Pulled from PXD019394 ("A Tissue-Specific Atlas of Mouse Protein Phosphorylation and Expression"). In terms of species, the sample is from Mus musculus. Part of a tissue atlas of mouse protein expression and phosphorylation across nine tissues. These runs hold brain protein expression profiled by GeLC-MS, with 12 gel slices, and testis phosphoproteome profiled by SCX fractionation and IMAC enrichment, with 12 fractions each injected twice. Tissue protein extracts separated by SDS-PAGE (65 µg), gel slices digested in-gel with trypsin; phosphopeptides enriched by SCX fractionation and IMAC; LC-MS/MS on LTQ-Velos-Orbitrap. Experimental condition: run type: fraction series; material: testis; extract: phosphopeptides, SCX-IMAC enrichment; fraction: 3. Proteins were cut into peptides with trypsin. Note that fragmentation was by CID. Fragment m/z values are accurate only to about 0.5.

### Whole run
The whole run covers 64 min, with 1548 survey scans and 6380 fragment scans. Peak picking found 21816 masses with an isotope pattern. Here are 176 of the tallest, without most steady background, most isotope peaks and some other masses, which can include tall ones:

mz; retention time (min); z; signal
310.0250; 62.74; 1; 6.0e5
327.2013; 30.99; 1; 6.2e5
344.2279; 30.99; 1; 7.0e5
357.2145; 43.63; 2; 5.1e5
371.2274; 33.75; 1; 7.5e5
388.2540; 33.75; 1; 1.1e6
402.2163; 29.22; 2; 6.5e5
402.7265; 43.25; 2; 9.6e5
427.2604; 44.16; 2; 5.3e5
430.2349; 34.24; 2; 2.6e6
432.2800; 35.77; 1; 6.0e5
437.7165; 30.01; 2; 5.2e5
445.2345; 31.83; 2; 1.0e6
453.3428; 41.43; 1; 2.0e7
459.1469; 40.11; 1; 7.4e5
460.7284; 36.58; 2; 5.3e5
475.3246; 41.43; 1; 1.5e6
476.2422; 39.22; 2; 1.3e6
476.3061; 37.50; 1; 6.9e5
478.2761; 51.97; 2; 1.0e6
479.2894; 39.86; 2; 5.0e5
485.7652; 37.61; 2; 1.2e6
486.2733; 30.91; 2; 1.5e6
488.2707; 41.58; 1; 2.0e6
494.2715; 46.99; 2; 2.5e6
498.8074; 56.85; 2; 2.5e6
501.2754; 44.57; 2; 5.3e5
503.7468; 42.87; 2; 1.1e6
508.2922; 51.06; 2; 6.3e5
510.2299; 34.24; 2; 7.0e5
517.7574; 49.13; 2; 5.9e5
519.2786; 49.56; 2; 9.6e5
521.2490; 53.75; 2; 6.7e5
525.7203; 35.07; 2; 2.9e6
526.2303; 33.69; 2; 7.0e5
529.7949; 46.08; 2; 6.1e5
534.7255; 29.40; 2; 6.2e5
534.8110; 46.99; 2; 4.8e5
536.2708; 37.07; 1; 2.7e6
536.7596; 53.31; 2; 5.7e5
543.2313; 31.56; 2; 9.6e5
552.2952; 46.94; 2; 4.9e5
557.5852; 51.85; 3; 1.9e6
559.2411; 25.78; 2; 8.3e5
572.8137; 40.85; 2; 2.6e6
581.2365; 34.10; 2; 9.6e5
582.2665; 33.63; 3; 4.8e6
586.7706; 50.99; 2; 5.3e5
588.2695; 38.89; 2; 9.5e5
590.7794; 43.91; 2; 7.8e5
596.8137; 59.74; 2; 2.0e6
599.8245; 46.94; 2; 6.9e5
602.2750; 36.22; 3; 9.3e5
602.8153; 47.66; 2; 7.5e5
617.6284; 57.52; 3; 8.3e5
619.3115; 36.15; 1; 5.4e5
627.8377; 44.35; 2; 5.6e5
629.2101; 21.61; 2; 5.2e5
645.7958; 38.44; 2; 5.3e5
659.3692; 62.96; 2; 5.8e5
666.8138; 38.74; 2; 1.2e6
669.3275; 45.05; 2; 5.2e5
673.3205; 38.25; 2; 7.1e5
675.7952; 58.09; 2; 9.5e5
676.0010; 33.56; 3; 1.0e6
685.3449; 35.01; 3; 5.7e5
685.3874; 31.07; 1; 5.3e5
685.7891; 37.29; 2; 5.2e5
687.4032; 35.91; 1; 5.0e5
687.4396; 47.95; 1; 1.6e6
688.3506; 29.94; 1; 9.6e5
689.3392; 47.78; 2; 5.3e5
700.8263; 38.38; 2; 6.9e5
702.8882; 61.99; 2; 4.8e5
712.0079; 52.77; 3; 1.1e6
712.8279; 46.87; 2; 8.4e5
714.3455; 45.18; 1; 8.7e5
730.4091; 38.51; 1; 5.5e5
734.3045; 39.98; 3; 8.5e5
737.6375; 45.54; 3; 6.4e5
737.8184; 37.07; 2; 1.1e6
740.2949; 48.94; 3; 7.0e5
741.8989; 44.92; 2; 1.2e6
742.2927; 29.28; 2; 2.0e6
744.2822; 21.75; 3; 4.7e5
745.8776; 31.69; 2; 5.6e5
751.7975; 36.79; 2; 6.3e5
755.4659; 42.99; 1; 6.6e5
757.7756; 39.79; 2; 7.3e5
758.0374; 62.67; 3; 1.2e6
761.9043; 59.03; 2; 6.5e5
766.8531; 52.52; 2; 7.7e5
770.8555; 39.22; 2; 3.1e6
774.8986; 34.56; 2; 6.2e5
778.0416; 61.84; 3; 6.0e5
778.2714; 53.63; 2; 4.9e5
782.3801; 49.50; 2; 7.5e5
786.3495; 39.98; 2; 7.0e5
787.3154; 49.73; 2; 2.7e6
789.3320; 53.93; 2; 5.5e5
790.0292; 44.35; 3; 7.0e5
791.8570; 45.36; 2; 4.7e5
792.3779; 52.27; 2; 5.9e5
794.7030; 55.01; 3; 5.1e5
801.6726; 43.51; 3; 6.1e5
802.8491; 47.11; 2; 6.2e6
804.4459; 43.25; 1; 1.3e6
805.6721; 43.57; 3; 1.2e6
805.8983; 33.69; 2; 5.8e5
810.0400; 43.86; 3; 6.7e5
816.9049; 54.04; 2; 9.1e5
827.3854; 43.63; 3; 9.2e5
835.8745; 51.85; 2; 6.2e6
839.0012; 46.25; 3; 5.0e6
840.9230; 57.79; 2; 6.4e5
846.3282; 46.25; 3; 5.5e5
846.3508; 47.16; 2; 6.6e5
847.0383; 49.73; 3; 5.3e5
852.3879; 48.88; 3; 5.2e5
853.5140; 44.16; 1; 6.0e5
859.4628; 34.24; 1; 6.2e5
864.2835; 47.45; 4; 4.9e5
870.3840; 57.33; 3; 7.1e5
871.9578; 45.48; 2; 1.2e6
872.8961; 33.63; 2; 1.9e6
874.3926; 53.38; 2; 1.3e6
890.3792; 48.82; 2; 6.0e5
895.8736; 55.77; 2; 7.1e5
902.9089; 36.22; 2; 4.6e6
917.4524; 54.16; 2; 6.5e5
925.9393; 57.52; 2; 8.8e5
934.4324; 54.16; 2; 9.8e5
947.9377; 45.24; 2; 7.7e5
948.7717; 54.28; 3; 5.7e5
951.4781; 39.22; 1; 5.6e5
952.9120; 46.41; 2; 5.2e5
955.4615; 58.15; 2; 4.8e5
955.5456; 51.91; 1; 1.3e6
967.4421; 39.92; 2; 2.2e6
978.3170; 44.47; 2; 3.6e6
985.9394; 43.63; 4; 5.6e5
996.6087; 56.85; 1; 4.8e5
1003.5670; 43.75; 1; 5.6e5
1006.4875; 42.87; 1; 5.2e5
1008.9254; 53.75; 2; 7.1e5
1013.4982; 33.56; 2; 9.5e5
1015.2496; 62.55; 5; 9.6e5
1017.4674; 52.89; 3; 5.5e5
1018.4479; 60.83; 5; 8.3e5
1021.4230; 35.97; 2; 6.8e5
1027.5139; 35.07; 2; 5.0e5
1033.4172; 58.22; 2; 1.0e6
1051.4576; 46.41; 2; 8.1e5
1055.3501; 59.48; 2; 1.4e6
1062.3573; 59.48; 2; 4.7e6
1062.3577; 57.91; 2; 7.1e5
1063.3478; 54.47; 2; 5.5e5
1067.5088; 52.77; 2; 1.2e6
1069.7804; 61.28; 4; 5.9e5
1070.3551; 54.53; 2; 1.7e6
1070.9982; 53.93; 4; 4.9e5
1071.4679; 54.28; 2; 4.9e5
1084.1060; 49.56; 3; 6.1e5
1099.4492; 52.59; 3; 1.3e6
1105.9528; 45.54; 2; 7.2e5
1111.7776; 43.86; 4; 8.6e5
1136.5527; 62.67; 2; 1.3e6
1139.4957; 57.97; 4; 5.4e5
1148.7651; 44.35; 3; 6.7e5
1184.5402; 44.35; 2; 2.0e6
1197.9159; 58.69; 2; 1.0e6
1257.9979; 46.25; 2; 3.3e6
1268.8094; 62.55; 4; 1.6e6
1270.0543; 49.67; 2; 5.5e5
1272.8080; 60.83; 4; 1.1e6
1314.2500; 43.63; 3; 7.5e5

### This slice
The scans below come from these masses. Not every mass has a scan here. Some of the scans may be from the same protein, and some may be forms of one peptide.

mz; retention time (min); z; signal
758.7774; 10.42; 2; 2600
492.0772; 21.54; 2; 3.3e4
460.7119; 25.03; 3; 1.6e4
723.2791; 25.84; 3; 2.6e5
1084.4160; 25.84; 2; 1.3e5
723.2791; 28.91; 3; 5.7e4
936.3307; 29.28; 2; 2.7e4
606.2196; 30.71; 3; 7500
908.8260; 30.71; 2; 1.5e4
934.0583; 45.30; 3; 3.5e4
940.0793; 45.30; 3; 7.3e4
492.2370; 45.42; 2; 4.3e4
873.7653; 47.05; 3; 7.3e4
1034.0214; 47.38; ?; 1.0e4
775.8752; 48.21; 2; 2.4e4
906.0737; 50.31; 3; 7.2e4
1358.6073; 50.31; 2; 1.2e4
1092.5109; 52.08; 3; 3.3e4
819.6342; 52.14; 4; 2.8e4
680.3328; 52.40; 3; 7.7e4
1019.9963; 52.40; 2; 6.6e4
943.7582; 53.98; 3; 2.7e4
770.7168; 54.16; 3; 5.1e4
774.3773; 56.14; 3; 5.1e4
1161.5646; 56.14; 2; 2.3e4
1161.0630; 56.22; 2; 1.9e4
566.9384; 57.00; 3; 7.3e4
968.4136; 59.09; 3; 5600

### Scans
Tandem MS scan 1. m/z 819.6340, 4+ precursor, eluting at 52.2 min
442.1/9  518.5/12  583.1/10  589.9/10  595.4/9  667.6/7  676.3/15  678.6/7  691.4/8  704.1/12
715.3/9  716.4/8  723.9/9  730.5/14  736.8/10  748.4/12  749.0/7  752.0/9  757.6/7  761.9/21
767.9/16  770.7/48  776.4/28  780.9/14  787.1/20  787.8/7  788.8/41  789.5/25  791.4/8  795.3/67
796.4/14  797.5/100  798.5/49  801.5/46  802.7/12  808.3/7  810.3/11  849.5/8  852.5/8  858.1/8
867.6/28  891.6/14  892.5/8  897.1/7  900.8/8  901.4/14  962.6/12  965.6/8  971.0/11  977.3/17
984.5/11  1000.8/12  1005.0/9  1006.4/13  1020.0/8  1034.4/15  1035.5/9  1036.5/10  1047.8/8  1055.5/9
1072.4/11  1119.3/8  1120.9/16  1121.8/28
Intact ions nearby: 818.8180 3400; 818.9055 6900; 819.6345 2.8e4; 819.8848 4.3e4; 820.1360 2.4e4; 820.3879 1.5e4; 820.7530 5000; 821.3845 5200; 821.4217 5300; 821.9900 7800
Peak assignments: b_5 (442.1); y_6 (676.3); b_16²⁺ (787.1); y_7 (789.5); precursor-H3PO4⁴⁺ (795.3); b_18-H3PO4²⁺ (810.3); y_18²⁺ (1020.0); y_19²⁺ (1055.5)
Call: APTTALPQGVVMAAS(+79.97)PGSLHS(+79.97)PQQLAEEATR
Confidence in the match: fair
Runners-up: APTTALPQGVVMAAS(+79.97)PGS(+79.97)LHSPQQLAEEATR [speculative]
Localization is not certain.
From: cAMP-responsive element modulator (Crem, P27699)

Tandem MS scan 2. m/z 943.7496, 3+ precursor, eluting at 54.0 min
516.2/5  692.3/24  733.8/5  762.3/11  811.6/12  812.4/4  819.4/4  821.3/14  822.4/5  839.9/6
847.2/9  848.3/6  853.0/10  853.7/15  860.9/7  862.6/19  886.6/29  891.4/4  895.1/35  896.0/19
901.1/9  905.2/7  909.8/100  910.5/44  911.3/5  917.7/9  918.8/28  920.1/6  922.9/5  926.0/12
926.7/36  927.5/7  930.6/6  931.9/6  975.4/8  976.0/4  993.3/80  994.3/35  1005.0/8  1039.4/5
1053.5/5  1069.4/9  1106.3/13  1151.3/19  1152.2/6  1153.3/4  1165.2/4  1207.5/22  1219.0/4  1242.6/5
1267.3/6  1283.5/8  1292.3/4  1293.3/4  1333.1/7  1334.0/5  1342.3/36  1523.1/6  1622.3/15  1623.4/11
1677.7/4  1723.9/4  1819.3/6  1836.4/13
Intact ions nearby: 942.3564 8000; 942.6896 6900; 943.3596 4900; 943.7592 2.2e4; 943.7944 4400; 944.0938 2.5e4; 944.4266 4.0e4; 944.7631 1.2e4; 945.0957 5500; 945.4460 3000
Peak assignments: y_6 (692.3); b_13²⁺ or b_7-H2O (762.3); b_14²⁺ (811.6); y_7 (821.3); y_7 iso1 (822.4); y_15²⁺ (839.9); b_15-H2O²⁺ or b_15-NH3²⁺ (853.7); b_15²⁺ (862.6); b_16-H2O²⁺ (909.8); b_16²⁺ (918.8); y_9-H2O (975.4); y_9 (993.3); y_9 iso1 (994.3); b_18²⁺ (1005.0); b_10-H3PO4 (1053.5); b_19²⁺ or b_20-H3PO4²⁺ (1069.4); y_10 (1106.3); b_10 (1151.3); b_10 iso1 (1152.2); y_11 (1207.5); b_22²⁺ (1219.0); b_23-H2O²⁺ (1283.5); b_23²⁺ (1292.3); b_24-H2O²⁺ (1333.1); b_24²⁺ (1342.3)
Call: EAAVLS(+79.97)EEELDQEVTIGDEPDSFVK
Confidence in the match: good
Runners-up: n/a
From: a variant or close relative of Microtubule-actin cross-linking factor 1, isoforms 1/2/3/4 (Macf1, Q9QXZ0)

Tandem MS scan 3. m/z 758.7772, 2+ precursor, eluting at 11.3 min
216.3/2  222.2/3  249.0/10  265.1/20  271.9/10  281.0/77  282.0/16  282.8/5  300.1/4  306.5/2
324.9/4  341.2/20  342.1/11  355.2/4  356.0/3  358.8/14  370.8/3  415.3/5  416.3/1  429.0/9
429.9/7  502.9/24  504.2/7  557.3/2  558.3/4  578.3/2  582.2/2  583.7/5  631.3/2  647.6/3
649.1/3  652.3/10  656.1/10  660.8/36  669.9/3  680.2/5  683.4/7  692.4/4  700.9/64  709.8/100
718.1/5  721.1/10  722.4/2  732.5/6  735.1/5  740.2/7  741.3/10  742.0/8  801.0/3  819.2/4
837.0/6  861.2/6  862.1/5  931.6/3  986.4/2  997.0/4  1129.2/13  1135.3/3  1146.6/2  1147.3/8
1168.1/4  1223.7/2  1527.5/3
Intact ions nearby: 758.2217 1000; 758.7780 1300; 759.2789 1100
Peak assignments: y_2 (271.9); y_3 (358.8); y_6-H3PO4 (582.2); b_6 (656.1); y_6 (680.2); precursor-H3PO4²⁺ (709.8); b_7-H2O (819.2); b_7 (837.0); y_7 (861.2); b_11-H3PO4 (1147.3)
Call: SKS(+79.97)ATTT(+79.97)PS(+79.97)GSPR
Confidence in the match: speculative
Runners-up: SKS(+79.97)ATTT(+79.97)PSGS(+79.97)PR [speculative]; S(+79.97)KSATTT(+79.97)PS(+79.97)GSPR [speculative]; S(+79.97)KSATTT(+79.97)PSGS(+79.97)PR [speculative]
Localization is not certain.
From: AP2-associated protein kinase 1 (Aak1, Q3UHJ0), if the peptide is right

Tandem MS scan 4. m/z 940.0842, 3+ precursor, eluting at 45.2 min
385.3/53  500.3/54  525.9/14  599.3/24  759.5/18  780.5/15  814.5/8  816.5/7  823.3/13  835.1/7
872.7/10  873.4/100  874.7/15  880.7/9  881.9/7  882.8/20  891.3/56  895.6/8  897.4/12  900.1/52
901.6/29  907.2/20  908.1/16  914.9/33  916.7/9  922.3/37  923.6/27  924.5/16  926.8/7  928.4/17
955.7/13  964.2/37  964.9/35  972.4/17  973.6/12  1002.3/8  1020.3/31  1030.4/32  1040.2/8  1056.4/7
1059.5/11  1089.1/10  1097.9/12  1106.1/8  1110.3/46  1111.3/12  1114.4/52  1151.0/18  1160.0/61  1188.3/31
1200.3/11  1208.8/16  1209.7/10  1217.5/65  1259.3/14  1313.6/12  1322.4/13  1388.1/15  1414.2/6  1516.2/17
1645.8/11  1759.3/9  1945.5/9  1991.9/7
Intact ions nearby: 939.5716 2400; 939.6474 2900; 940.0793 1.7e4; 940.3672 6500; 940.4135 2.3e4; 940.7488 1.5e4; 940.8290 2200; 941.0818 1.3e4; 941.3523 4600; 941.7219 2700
Peak assignments: y_3 (385.3); y_4 (500.3); y_5 (599.3); y_6 (759.5); y_13²⁺ (780.5); b_15-H2O²⁺ (814.5); b_15²⁺ (823.3); y_7 (873.4); b_16²⁺ (880.7); y_16²⁺ (900.1); b_17-H2O²⁺ (914.9); b_9-H3PO4 (922.3); y_8 (972.4); b_9-H2O (1002.3); b_9 (1020.3); b_19²⁺ (1030.4); y_9 (1059.5); y_20-H2O²⁺ (1089.1); y_20²⁺ (1097.9); b_20²⁺ (1110.3); b_21-H2O²⁺ (1151.0); b_21²⁺ (1160.0); b_11 or y_21²⁺ (1188.3); b_22²⁺ (1217.5); b_12 (1259.3); b_24-H2O²⁺ (1313.6); b_24²⁺ (1322.4); b_15 (1645.8)
Call: ALEET(+79.97)PPDSPAAEQENSVNC(+57.02)VDPLR
Confidence in the match: fair
Runners-up: ALEETPPDS(+79.97)PAAEQENSVNC(+57.02)VDPLR [speculative]
Localization is not certain.
From: Terf1 (TRF1)-interacting nuclear factor 2 (Tinf2, A0A2I3BRL3)

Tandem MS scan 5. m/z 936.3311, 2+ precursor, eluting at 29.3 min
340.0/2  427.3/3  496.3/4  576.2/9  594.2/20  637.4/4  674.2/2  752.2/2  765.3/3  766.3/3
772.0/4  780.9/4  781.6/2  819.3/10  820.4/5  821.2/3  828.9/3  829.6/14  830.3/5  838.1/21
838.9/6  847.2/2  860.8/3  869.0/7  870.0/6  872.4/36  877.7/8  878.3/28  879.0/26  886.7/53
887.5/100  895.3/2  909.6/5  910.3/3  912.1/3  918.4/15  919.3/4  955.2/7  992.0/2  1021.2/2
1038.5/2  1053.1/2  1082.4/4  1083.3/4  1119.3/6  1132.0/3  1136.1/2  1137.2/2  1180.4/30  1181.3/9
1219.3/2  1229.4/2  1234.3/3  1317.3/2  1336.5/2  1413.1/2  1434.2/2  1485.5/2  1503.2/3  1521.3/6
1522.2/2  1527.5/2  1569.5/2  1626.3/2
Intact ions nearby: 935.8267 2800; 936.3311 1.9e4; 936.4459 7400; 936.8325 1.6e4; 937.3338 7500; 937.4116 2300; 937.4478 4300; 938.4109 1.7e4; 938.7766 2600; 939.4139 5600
Peak assignments: b_3-H3PO4 (340.0); b_4-H3PO4 (427.3); b_5-H3PO4 (594.2); b_6-NH3 (772.0); y_7 (819.3); y_7 iso1 (820.4); precursor-H3PO4²⁺ (887.5); b_8-H3PO4 (955.2); b_8 (1053.1); y_10-H3PO4 (1082.4); y_9 (1083.3); y_10 (1180.4); y_10 iso1 (1181.3); b_10-H2O (1219.3); y_12-H3PO4 (1336.5); b_13 (1569.5)
Call: RNS(+79.97)SS(+79.97)PPS(+79.97)PSSMNQR
Confidence in the match: fair
Runners-up: RNSS(+79.97)S(+79.97)PPS(+79.97)PSSMNQR [speculative]
Localization is not certain.
From: Interferon regulatory factor 2-binding protein 2 (Irf2bp2, E9Q1P8)

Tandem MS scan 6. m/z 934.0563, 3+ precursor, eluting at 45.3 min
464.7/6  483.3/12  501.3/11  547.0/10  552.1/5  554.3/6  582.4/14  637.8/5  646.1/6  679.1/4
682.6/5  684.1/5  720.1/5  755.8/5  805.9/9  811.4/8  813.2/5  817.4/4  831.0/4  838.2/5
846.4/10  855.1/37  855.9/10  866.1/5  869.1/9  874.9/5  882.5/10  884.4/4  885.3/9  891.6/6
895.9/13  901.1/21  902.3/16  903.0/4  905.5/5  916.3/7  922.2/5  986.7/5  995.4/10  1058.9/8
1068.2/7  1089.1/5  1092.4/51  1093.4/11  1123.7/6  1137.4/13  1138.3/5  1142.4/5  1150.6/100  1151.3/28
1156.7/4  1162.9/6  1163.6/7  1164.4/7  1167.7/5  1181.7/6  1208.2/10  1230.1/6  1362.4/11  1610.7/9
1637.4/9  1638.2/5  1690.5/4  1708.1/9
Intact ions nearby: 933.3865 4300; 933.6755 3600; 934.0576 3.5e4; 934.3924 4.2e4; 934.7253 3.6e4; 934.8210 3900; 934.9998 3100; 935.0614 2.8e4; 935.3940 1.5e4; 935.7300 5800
Peak assignments: b_6-H2O (483.3); b_6 (501.3); y_9²⁺ (547.0); y_4 (554.3); y_10²⁺ (582.4); b_18-H3PO4²⁺ (805.9); y_6 (811.4); b_18²⁺ (855.1); y_7 (882.5); y_8 (995.4); y_9 (1092.4); y_9 iso1 (1093.4); y_21²⁺ (1150.6); y_22-H3PO4²⁺ (1151.3); y_10 (1163.6); b_24²⁺ (1167.7); b_15 (1362.4); b_18-H3PO4 (1610.7); b_17 (1637.4); b_17 iso1 (1638.2)
Call: EAGGSVPGGS(+79.97)PEDAAFQAPLAQESC(+57.02)C(+57.02)K
Confidence in the match: good
Runners-up: n/a
From: Tesmin (Tesmin, Q9WTJ6)

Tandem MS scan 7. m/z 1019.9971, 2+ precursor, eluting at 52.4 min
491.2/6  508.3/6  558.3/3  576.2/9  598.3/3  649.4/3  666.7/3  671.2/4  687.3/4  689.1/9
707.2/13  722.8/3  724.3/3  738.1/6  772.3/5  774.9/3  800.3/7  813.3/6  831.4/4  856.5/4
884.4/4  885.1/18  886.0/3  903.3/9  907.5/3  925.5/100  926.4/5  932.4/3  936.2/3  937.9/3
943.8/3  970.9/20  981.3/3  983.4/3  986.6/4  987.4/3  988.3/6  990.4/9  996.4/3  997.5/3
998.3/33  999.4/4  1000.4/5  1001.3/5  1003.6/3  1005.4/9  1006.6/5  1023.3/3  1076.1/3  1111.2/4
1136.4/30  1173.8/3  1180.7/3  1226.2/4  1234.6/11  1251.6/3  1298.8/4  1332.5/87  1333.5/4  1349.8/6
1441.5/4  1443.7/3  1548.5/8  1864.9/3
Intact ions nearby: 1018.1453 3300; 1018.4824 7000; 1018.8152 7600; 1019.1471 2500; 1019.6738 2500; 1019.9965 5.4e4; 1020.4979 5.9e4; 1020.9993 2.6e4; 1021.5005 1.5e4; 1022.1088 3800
Peak assignments: b_4 (491.2); y_11²⁺ (666.7); b_6-H2O (689.1); b_6 (707.2); y_13²⁺ (774.9); y_6 (813.3); y_14²⁺ (831.4); b_8-H2O (885.1); b_8-H2O iso1 (886.0); b_8 (903.3); y_8-H3PO4 (925.5); precursor-H3PO4²⁺ (970.9); b_9-H2O (998.3); b_9-H2O iso1 (999.4); y_8-H2O (1005.4); y_8-H2O iso1 (1006.6); y_8 (1023.3); y_9 (1136.4); y_11-H3PO4 (1234.6); y_11 (1332.5); y_11 iso1 (1333.5); b_13 (1441.5); y_12-H2O (1443.7); y_13 (1548.5); b_16 (1864.9)
Call: TFEISEPVIPLSQS(+79.97)QQR
Confidence in the match: good
Runners-up: TFEISEPVIPLS(+79.97)QSQQR [speculative]
Localization is not certain.
From: Non-structural maintenance of chromosomes element 4 (Nsmce4a, G3XA30)

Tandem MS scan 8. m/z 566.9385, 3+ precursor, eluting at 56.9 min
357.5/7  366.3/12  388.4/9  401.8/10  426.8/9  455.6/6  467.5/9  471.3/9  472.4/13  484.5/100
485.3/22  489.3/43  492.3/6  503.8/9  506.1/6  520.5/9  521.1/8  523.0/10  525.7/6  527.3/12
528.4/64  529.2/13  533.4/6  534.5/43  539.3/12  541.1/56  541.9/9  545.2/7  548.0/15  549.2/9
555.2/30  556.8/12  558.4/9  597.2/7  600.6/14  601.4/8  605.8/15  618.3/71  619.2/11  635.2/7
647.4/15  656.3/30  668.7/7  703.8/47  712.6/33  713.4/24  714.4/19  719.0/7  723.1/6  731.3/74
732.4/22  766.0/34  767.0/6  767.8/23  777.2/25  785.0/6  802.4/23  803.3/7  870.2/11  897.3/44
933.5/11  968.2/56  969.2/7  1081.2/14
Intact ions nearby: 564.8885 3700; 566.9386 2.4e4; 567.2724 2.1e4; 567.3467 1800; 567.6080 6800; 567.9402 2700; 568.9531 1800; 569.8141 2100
Peak assignments: y_6²⁺ (366.3); y_7²⁺ (401.8); y_8²⁺ (467.5); b_9²⁺ (484.5); y_4 (489.3); b_10-H3PO4²⁺ (492.3); b_5-H2O (506.1); precursor-H3PO4³⁺ (534.5); b_6-H3PO4 (539.3); b_10²⁺ (541.1); b_11-H3PO4²⁺ (556.8); b_11²⁺ (605.8); y_5 (618.3); y_5 iso1 (619.2); b_12-H2O²⁺ (647.4); b_12²⁺ (656.3); b_13-H2O²⁺ (703.8); b_13²⁺ (712.6); y_13²⁺ (723.1); y_6 (731.3); y_6 iso1 (732.4); b_14-H2O²⁺ (767.8); y_7 (802.4); y_7 iso1 (803.3); b_8 (897.3); y_8 (933.5); b_9 (968.2); b_9 iso1 (969.2)
Call: SS(+79.97)PATLEMAIETLQK
Confidence in the match: fair
Runners-up: S(+79.97)SPATLEMAIETLQK [speculative]; SSPAT(+79.97)LEMAIETLQK [speculative]
Localization is not certain.
From: DNA-binding protein RFX2 (Rfx2, P48379)

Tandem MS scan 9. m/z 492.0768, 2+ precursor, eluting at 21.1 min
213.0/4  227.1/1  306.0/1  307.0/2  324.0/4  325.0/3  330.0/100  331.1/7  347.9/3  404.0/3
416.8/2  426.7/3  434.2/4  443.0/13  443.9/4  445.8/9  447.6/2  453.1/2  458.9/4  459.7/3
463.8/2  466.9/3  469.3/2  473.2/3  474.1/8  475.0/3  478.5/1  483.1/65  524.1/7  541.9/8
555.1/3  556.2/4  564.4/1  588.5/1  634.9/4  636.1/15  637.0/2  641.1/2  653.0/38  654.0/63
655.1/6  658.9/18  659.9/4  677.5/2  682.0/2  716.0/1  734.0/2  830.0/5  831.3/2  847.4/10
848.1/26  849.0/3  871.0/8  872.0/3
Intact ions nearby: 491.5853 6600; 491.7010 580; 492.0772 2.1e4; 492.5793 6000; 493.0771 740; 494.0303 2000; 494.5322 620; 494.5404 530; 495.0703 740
Peak assignments: none made
Call: no confident match

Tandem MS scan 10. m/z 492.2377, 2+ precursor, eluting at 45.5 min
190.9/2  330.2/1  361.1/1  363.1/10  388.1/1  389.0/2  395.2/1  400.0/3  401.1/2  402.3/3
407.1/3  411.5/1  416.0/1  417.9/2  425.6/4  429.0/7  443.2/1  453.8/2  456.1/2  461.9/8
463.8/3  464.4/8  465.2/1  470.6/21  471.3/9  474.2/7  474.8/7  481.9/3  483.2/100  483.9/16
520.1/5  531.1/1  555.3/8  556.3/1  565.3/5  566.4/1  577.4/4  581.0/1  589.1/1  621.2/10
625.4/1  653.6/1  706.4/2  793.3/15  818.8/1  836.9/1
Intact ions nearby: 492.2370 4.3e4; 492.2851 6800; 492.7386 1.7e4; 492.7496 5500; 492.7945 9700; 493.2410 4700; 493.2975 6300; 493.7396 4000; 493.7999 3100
Peak assignments: y_3 (363.1); b_3-H2O (389.0); b_3 (407.1); precursor-H2O²⁺ (483.2); b_4 (520.1); y_5 (577.4); b_5 (621.2); y_7 (793.3)
Call: (+43.01)-FSELTSEK
Confidence in the match: good
Runners-up: n/a
From: T-complex protein 1 subunit epsilon (Cct5, P80316)

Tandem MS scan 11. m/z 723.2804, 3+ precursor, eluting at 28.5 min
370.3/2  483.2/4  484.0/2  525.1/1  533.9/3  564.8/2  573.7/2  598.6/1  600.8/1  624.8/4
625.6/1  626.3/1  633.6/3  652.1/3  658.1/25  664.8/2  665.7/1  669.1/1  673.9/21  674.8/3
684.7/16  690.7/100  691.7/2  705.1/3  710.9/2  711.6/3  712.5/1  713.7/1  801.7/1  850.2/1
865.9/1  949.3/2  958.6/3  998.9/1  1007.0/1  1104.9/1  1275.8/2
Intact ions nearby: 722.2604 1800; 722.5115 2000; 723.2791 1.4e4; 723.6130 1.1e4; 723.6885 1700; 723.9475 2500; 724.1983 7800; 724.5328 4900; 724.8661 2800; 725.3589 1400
Peak assignments: y_9²⁺ (483.2); y_12-H3PO4²⁺ (624.8); y_12²⁺ (673.9); precursor-H3PO4³⁺ (690.7); y_17-H3PO4²⁺ (949.3); y_11 (1275.8)
Call: TAS(+79.97)EGS(+79.97)EAET(+79.97)PEAPKQPAK
Confidence in the match: fair
Runners-up: T(+79.97)ASEGS(+79.97)EAET(+79.97)PEAPKQPAK [speculative]
Localization is not certain.
From: La-related protein 7 (Larp7, Q05CL8)

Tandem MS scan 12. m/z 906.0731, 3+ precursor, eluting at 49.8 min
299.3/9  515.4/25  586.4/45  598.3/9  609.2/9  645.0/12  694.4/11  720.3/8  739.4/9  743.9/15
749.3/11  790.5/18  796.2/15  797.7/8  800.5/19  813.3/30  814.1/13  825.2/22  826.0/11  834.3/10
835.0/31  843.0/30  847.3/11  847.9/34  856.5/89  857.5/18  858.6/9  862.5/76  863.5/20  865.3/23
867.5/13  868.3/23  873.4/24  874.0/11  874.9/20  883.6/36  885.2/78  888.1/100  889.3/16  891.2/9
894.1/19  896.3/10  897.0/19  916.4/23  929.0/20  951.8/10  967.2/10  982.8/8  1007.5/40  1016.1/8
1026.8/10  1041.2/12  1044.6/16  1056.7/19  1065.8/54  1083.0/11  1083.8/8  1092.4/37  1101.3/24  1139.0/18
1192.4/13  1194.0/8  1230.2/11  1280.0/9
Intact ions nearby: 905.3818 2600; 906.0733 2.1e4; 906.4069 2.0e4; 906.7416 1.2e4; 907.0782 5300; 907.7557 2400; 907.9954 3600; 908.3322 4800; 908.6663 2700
Peak assignments: y_5 (515.4); y_6 (586.4); y_13²⁺ (743.9); y_8 (800.5); b_9-H2O or y_16-H3PO4²⁺ (867.5); y_15²⁺ or b_9-NH3 (868.3); b_9 or b_16-H2O²⁺ (885.2); y_16²⁺ (916.4); y_17²⁺ (951.8); b_18-H2O²⁺ (1007.5); y_10 (1044.6); b_19²⁺ (1065.8); b_20-H2O²⁺ (1092.4); b_21-H3PO4²⁺ or b_20²⁺ (1101.3)
Call: LILTDNGSAPTFC(+57.02)S(+79.97)DDEDVAPLSAK
Confidence in the match: fair
Runners-up: LILTDNGSAPT(+79.97)FC(+57.02)SDDEDVAPLSAK [speculative]
Localization is not certain.
From: Protein FAM193A (Fam193a, Q8CGI1)

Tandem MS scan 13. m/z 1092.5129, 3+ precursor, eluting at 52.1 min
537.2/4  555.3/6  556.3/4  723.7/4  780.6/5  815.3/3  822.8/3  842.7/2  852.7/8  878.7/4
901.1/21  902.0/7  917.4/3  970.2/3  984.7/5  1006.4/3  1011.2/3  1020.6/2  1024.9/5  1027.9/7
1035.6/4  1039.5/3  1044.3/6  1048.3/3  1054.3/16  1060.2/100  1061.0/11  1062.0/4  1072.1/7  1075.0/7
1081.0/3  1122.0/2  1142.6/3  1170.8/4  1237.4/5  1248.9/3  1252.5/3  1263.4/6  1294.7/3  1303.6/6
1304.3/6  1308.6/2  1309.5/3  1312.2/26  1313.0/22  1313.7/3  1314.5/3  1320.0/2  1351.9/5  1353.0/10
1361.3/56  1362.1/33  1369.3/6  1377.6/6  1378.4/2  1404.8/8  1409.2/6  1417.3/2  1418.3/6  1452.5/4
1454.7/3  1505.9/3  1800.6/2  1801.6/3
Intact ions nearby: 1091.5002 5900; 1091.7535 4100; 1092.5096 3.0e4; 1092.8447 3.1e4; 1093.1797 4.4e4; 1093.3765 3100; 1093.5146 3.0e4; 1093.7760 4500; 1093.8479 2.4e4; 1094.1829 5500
Peak assignments: b_6-H2O (537.2); b_6 (555.3); y_15²⁺ (852.7); y_16²⁺ (901.1); y_8 (917.4); y_19-H3PO4²⁺ (1006.4); b_11 (1035.6); precursor-H3PO4³⁺ (1060.2); y_20-H3PO4²⁺ (1072.1); y_10 (1142.6); b_14 (1308.6); y_11 (1309.5); y_25-H3PO4²⁺ (1312.2); b_27-H3PO4²⁺ (1351.9); y_25-NH3²⁺ (1353.0); y_25²⁺ (1361.3); b_15-H3PO4 (1377.6); b_15-H3PO4 iso1 (1378.4); y_28-H3PO4²⁺ (1454.7)
Call: APTTALPQGVVMAAS(+79.97)PGSLHS(+79.97)PQQLAEEATR
Confidence in the match: good
Runners-up: n/a
From: cAMP-responsive element modulator (Crem, P27699)

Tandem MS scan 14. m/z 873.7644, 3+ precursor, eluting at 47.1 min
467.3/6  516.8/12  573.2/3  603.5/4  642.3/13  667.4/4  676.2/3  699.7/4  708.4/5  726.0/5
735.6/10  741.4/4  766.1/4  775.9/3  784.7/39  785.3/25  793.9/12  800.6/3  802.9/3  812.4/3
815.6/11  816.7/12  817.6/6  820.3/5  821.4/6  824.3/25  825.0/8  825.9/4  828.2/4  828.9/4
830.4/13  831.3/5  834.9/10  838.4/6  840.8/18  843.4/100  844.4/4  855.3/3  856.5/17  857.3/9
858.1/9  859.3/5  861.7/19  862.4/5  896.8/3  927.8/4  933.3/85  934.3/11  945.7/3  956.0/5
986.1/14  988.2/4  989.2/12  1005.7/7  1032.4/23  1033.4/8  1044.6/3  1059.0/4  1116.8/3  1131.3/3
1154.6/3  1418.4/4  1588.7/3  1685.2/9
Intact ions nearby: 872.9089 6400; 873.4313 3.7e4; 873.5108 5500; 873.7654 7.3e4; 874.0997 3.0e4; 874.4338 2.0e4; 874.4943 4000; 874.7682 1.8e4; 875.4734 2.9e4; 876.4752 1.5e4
Peak assignments: y_8²⁺ (467.3); y_9²⁺ (516.8); b_6 (642.3); y_12²⁺ (667.4); b_15-H2O²⁺ (784.7); b_15²⁺ (793.9); y_15²⁺ (816.7); a_8 (830.4); b_16-H2O²⁺ or b_16-NH3²⁺ (834.9); precursor-H3PO4³⁺ (840.8); b_16²⁺ (843.4); b_8 (858.1); b_8 iso1 (859.3); y_8 (933.3); b_18²⁺ (956.0); b_9 (986.1); y_18²⁺ (989.2); y_9 (1032.4); y_10 (1131.3); b_11 (1154.6)
Call: LTQADISEQPAMTTVVPQVPTS(+79.97)PK isolated at M+1
Confidence in the match: fair
Runners-up: LTQADISEQPAMTTVVPQVPT(+79.97)SPK isolated at M+1 [speculative]
Localization is not certain.
From: Ras association (RalGDS/AF-6) and pleckstrin homology domains 1 (Raph1, F2Z3U3)

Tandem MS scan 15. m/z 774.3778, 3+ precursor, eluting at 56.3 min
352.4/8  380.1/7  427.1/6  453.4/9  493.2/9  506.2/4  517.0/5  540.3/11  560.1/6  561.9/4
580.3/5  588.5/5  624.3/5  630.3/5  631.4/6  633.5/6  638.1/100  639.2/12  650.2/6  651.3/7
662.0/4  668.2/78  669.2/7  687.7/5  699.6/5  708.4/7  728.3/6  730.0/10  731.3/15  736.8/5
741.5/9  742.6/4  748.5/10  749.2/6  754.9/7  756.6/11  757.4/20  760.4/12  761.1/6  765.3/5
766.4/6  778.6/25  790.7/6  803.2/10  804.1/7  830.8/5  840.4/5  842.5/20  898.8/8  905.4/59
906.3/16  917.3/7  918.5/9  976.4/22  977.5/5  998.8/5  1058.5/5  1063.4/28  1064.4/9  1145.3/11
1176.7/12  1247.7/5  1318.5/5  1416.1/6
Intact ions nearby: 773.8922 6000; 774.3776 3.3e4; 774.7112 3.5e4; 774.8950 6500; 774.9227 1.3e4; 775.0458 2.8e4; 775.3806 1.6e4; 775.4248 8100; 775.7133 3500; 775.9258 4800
Peak assignments: b_4-H3PO4 (427.1); y_8²⁺ (453.4); y_5 (560.1); b_5 (638.1); b_5 iso1 (639.2); b_6-H3PO4 (668.2); b_6-H3PO4 iso1 (669.2); b_14-H3PO4²⁺ (708.4); y_14²⁺ (730.0); precursor-H3PO4³⁺ (741.5); b_14-H2O²⁺ (748.5); b_6-NH3 (749.2); b_14²⁺ (757.4); b_7-H3PO4 (765.3); y_15²⁺ (778.6); b_15²⁺ (830.8); y_16²⁺ (842.5); y_17²⁺ (898.8); y_8 (905.4); y_8 iso1 (906.3); y_9 or b_9-H3PO4 (976.4); y_10 (1063.4); y_10 iso1 (1064.4); b_10 (1145.3); y_11 (1176.7); b_13-H3PO4 (1318.5)
Call: S(+79.97)IEDLQPPNALSAPFTNSLAR
Confidence in the match: firm
Runners-up: n/a
From: Formin-like protein 3 (Fmnl3, Q6ZPF4)

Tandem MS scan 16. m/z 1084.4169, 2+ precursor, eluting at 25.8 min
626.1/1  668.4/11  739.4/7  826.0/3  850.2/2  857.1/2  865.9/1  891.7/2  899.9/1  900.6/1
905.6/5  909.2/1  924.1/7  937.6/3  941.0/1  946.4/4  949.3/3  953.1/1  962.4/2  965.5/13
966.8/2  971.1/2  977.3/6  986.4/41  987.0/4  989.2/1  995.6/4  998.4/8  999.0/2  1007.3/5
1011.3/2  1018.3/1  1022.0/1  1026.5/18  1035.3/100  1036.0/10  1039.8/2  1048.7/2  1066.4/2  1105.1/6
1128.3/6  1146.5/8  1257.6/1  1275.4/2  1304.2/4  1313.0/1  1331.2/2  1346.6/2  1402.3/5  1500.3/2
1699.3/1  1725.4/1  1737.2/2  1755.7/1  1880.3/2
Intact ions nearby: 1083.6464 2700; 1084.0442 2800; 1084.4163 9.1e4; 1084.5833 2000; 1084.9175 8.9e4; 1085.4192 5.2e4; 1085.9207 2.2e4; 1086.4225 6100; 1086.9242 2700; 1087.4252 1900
Peak assignments: y_6 (668.4); y_7 (739.4); b_9-H3PO4 (924.1); y_17-H3PO4²⁺ (949.3); b_18-H3PO4²⁺ (962.4); y_9 (965.5); y_17²⁺ (998.4); b_18²⁺ (1011.3); precursor-H3PO4²⁺ (1035.3); y_10 (1146.5); b_12-H3PO4 (1331.2); b_13-H3PO4 (1402.3); b_13 (1500.3); b_16-H3PO4 (1755.7)
Call: TAS(+79.97)EGS(+79.97)EAET(+79.97)PEAPKQPAK
Confidence in the match: good
Runners-up: n/a
From: La-related protein 7 (Larp7, Q05CL8)

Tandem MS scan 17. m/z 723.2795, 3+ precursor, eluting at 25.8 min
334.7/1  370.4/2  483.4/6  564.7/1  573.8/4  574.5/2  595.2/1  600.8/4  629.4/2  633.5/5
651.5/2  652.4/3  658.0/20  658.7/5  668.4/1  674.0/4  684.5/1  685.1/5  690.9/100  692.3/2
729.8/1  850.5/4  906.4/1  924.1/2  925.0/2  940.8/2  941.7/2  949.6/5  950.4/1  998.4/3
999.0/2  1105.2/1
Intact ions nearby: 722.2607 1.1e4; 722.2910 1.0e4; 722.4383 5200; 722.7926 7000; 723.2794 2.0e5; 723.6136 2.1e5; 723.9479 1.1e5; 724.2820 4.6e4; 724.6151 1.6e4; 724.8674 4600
Peak assignments: y_7²⁺ (370.4); y_9²⁺ (483.4); y_10²⁺ (573.8); b_6-H3PO4 (595.2); y_17-H3PO4³⁺ (633.5); y_12²⁺ (674.0); precursor-H3PO4³⁺ (690.9); y_17-H3PO4²⁺ (949.6); y_17²⁺ (998.4)
Call: TAS(+79.97)EGS(+79.97)EAET(+79.97)PEAPKQPAK
Confidence in the match: fair
Runners-up: n/a
From: La-related protein 7 (Larp7, Q05CL8), if the peptide is right

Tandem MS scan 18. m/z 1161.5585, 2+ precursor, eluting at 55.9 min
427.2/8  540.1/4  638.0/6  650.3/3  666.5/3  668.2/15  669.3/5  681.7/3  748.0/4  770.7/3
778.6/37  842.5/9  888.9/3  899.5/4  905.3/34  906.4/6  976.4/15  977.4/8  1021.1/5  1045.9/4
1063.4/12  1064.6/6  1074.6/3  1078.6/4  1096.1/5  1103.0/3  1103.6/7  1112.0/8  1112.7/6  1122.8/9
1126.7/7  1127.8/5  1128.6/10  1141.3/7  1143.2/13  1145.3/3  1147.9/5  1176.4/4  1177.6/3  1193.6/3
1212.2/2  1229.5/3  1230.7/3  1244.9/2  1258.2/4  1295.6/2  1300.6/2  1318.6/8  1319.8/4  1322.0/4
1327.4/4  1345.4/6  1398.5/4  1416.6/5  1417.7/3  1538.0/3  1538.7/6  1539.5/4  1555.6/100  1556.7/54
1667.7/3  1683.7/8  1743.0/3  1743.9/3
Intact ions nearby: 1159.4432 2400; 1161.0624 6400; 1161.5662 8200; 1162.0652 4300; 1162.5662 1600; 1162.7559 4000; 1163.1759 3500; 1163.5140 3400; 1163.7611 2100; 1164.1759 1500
Peak assignments: b_4-H3PO4 (427.2); b_5-H3PO4 (540.1); b_5 (638.0); b_6-H3PO4 (668.2); b_6-H3PO4 iso1 (669.3); y_15²⁺ (778.6); y_16²⁺ (842.5); y_8 (905.3); y_8 iso1 (906.4); y_9 (976.4); y_9 iso1 (977.4); y_10 (1063.4); y_10 iso1 (1064.6); precursor-H3PO4²⁺ (1112.0); b_10 (1145.3); y_11 (1176.4); y_12-H2O (1229.5); b_13-H3PO4 (1318.6); b_13-H3PO4 iso1 (1319.8); b_12-H2O (1327.4); b_12 (1345.4); b_13-H2O (1398.5); b_13 (1416.6); b_13 iso1 (1417.7); y_15-NH3 (1538.7); y_15-NH3 iso1 (1539.5); y_15 (1555.6); y_15 iso1 (1556.7); y_16 (1683.7)
Call: S(+79.97)IEDLQPPNALSAPFTNSLAR isolated at M+1
Confidence in the match: good
Runners-up: n/a
From: Formin-like protein 3 (Fmnl3, Q6ZPF4)

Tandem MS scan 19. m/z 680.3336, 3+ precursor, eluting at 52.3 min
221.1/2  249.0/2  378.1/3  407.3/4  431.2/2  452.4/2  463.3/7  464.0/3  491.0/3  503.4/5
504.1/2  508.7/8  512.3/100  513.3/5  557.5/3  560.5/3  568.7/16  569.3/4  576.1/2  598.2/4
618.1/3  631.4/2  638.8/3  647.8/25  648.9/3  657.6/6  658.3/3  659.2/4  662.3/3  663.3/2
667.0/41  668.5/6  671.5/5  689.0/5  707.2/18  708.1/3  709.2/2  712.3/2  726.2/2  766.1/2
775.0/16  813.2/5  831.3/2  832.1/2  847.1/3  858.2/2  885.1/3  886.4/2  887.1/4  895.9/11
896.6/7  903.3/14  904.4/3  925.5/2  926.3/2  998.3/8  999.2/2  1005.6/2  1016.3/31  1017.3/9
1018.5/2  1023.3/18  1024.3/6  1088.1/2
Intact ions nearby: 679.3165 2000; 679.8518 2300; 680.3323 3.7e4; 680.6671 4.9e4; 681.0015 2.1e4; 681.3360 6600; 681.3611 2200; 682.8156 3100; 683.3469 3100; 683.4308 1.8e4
The same neutral mass as scan 7, at another charge and at about the same time. The peaks in common include that scan's b_6, b_8, y_6, y_8, y_11²⁺, y_13²⁺ and y_14²⁺.
Peak assignments: b_2 (249.0); b_3 (378.1); b_9²⁺ (508.7); y_8²⁺ (512.3); y_9²⁺ (568.7); y_4 (598.2); precursor-H3PO4³⁺ (647.8); y_11²⁺ (667.0); b_6 (707.2); b_13-H2O²⁺ (712.3); y_13²⁺ (775.0); y_6 (813.2); y_14²⁺ (831.3); y_15²⁺ (895.9); b_8 (903.3); b_8 iso1 (904.4); y_7 (926.3); b_9 (1016.3); b_9 iso1 (1017.3); y_8 (1023.3); y_8 iso1 (1024.3)
Call: TFEISEPVIPLSQS(+79.97)QQR
Confidence in the match: good
Runners-up: n/a
From: Non-structural maintenance of chromosomes element 4 (Nsmce4a, G3XA30)

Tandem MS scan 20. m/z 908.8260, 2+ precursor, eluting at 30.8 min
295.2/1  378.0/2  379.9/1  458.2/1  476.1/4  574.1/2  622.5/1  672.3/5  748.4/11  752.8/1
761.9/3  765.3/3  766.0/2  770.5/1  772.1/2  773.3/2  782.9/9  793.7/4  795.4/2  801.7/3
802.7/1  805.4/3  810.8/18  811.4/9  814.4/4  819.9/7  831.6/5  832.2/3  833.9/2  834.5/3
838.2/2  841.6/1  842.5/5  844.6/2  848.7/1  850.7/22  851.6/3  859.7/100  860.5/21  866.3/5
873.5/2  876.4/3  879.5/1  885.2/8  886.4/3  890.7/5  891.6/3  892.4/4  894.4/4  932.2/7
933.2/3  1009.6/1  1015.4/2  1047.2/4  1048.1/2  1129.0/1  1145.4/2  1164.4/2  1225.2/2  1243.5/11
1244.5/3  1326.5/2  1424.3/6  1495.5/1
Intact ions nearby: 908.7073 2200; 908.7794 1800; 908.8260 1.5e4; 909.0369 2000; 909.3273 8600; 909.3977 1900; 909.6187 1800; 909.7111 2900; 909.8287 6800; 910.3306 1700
Peak assignments: b_5-H3PO4 (476.1); b_7-H3PO4 (672.3); y_12²⁺ (748.4); y_6 (772.1); y_13-H3PO4²⁺ (782.9); precursor-H3PO4²⁺ (859.7); b_8 (885.2); b_8 iso1 (886.4); y_7 (932.2); y_7 iso1 (933.2); y_8 (1047.2); y_10-H3PO4 (1145.4); y_10 (1243.5); y_10 iso1 (1244.5); y_11-H3PO4 (1326.5); y_11 (1424.3)
Call: GPS(+79.97)AT(+79.97)PVDC(+57.02)S(+79.97)LC(+57.02)GKK
Confidence in the match: firm
Runners-up: n/a
From: Speedy protein A (Spdya, Q5IBH7)

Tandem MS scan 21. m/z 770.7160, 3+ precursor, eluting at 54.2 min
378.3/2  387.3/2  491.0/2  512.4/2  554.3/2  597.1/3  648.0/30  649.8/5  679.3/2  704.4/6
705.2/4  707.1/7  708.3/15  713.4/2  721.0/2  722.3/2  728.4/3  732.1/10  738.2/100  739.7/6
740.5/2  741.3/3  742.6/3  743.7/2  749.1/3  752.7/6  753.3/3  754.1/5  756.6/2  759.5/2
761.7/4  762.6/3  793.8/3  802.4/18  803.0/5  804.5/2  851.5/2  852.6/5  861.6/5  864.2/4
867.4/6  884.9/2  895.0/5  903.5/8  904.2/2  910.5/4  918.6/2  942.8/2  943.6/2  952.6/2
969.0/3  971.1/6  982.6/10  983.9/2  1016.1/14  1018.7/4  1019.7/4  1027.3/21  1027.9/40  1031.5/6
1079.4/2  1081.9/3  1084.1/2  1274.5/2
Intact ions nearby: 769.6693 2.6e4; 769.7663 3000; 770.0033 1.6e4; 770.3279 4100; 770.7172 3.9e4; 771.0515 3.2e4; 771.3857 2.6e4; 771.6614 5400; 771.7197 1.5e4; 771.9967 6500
Against scan 7, the neutral mass is about 271.15 Da heavier. The peaks in common include that scan's b_4 and b_6. Shifted by that mass, divided by the ion's charge: that scan's y_11²⁺ to 802.4 (y_14²⁺ here), y_13²⁺ to 910.5 (y_16²⁺ here).
Peak assignments: b_4 (491.0); y_11²⁺ (648.0); b_6 (707.1); precursor-H3PO4³⁺ (738.2); y_14²⁺ (802.4); y_16²⁺ (910.5); y_18-H3PO4²⁺ (982.6); b_9 (1016.1); b_18²⁺ (1027.9); y_18²⁺ (1031.5)
Call: TFEISEPVIPLSQSQQRLS(+79.97)A
Confidence in the match: fair
Runners-up: TFEISEPVIPLSQS(+79.97)QQRLSA [speculative]; TFEISEPVIPLS(+79.97)QSQQRLSA [speculative]
Localization is not certain.
From: Non-structural maintenance of chromosomes element 4 (Nsmce4a, G3XA30)

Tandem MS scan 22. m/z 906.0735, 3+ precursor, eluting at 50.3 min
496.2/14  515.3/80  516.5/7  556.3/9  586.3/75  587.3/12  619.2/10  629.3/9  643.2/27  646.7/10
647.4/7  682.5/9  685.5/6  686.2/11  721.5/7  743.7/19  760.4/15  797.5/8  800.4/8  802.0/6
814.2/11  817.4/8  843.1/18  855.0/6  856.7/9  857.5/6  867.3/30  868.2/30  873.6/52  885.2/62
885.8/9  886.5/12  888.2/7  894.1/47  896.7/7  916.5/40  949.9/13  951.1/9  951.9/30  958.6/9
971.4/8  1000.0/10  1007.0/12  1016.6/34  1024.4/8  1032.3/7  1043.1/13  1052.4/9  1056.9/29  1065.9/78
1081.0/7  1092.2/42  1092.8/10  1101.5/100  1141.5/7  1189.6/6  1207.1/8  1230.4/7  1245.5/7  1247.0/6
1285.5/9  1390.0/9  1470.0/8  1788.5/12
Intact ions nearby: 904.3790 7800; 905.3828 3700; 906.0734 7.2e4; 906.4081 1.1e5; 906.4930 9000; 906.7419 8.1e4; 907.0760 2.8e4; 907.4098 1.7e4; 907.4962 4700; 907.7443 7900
Peak assignments: y_5 (515.3); b_5 (556.3); y_6 (586.3); y_6 iso1 (587.3); y_7 (685.5); y_13²⁺ (743.7); b_8-NH3 (797.5); y_8 (800.4); b_8 (814.2); y_14²⁺ (817.4); a_9 (857.5); y_16-H3PO4²⁺ or b_9-H2O (867.3); precursor-H3PO4³⁺ (873.6); b_9 or b_16-H2O²⁺ (885.2); b_16²⁺ (894.1); y_16²⁺ (916.5); b_17-H2O²⁺ (949.9); y_17²⁺ (951.9); b_18²⁺ (1016.6); y_20-H3PO4²⁺ (1032.3); b_20-H3PO4²⁺ (1052.4); b_19-H2O²⁺ (1056.9); b_19²⁺ (1065.9); y_20²⁺ (1081.0); b_20²⁺ (1101.5); b_12 (1230.4); y_23²⁺ (1245.5); b_24²⁺ (1285.5)
Call: LILTDNGSAPTFC(+57.02)S(+79.97)DDEDVAPLSAK
Confidence in the match: good
Runners-up: n/a
From: Protein FAM193A (Fam193a, Q8CGI1)

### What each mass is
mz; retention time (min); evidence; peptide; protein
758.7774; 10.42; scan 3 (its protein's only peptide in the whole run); SKS(+79.97)ATTT(+79.97)PS(+79.97)GSPR (only a guess); Aak1, if the peptide is right (rests on one peptide)
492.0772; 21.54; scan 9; unlabelled; -
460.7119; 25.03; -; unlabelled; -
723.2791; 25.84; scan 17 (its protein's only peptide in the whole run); TAS(+79.97)EGS(+79.97)EAET(+79.97)PEAPKQPAK (uncertain); Larp7, if the peptide is right (rests on one peptide)
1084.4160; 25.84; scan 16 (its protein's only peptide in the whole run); TAS(+79.97)EGS(+79.97)EAET(+79.97)PEAPKQPAK; Larp7 (rests on one peptide)
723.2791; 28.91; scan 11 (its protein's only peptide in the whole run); TAS(+79.97)EGS(+79.97)EAET(+79.97)PEAPKQPAK (site uncertain); Larp7 (rests on one peptide)
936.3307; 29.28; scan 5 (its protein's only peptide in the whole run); RNS(+79.97)SS(+79.97)PPS(+79.97)PSSMNQR (site uncertain); Irf2bp2 (rests on one peptide)
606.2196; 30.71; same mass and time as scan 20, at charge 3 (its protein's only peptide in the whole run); GPS(+79.97)AT(+79.97)PVDC(+57.02)S(+79.97)LC(+57.02)GKK; Spdya (rests on one peptide)
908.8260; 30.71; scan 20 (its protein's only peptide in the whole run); GPS(+79.97)AT(+79.97)PVDC(+57.02)S(+79.97)LC(+57.02)GKK; Spdya (rests on one peptide)
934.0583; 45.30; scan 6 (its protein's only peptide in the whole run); EAGGSVPGGS(+79.97)PEDAAFQAPLAQESC(+57.02)C(+57.02)K; Tesmin (rests on one peptide)
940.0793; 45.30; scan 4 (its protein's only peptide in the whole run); ALEET(+79.97)PPDSPAAEQENSVNC(+57.02)VDPLR (site uncertain); Tinf2 (rests on one peptide)
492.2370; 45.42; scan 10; (+43.01)-FSELTSEK; Cct5
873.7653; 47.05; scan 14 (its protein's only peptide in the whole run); LTQADISEQPAMTTVVPQVPTS(+79.97)PK isolated at M+1 (site uncertain); Raph1 (rests on one peptide)
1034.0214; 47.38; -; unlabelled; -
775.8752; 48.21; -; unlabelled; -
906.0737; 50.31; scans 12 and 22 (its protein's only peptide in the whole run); LILTDNGSAPTFC(+57.02)S(+79.97)DDEDVAPLSAK; Fam193a (rests on one peptide)
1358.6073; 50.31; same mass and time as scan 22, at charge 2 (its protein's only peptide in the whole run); LILTDNGSAPTFC(+57.02)S(+79.97)DDEDVAPLSAK; Fam193a (rests on one peptide)
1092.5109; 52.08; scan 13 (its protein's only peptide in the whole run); APTTALPQGVVMAAS(+79.97)PGSLHS(+79.97)PQQLAEEATR; Crem (rests on one peptide)
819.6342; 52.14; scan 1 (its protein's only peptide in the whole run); APTTALPQGVVMAAS(+79.97)PGSLHS(+79.97)PQQLAEEATR (site uncertain); Crem (rests on one peptide)
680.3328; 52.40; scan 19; TFEISEPVIPLSQS(+79.97)QQR; Nsmce4a
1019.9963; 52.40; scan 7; TFEISEPVIPLSQS(+79.97)QQR (site uncertain); Nsmce4a
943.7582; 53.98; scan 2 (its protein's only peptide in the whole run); EAAVLS(+79.97)EEELDQEVTIGDEPDSFVK; a variant or close relative of Macf1 (rests on one peptide)
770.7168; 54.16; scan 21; TFEISEPVIPLSQSQQRLS(+79.97)A (site uncertain); Nsmce4a
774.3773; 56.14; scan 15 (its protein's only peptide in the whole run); S(+79.97)IEDLQPPNALSAPFTNSLAR; Fmnl3 (rests on one peptide)
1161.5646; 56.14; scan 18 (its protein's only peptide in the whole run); S(+79.97)IEDLQPPNALSAPFTNSLAR isolated at M+1; Fmnl3 (rests on one peptide)
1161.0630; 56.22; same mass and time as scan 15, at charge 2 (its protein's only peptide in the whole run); S(+79.97)IEDLQPPNALSAPFTNSLAR; Fmnl3 (rests on one peptide)
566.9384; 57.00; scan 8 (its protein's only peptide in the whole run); SS(+79.97)PATLEMAIETLQK (site uncertain); Rfx2 (rests on one peptide)
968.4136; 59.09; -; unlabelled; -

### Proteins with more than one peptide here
- Scans 7, 19 and 21: 2 peptides of Non-structural maintenance of chromosomes element 4 (Nsmce4a, G3XA30). These scans cover residues 362-381 of its 381 residues.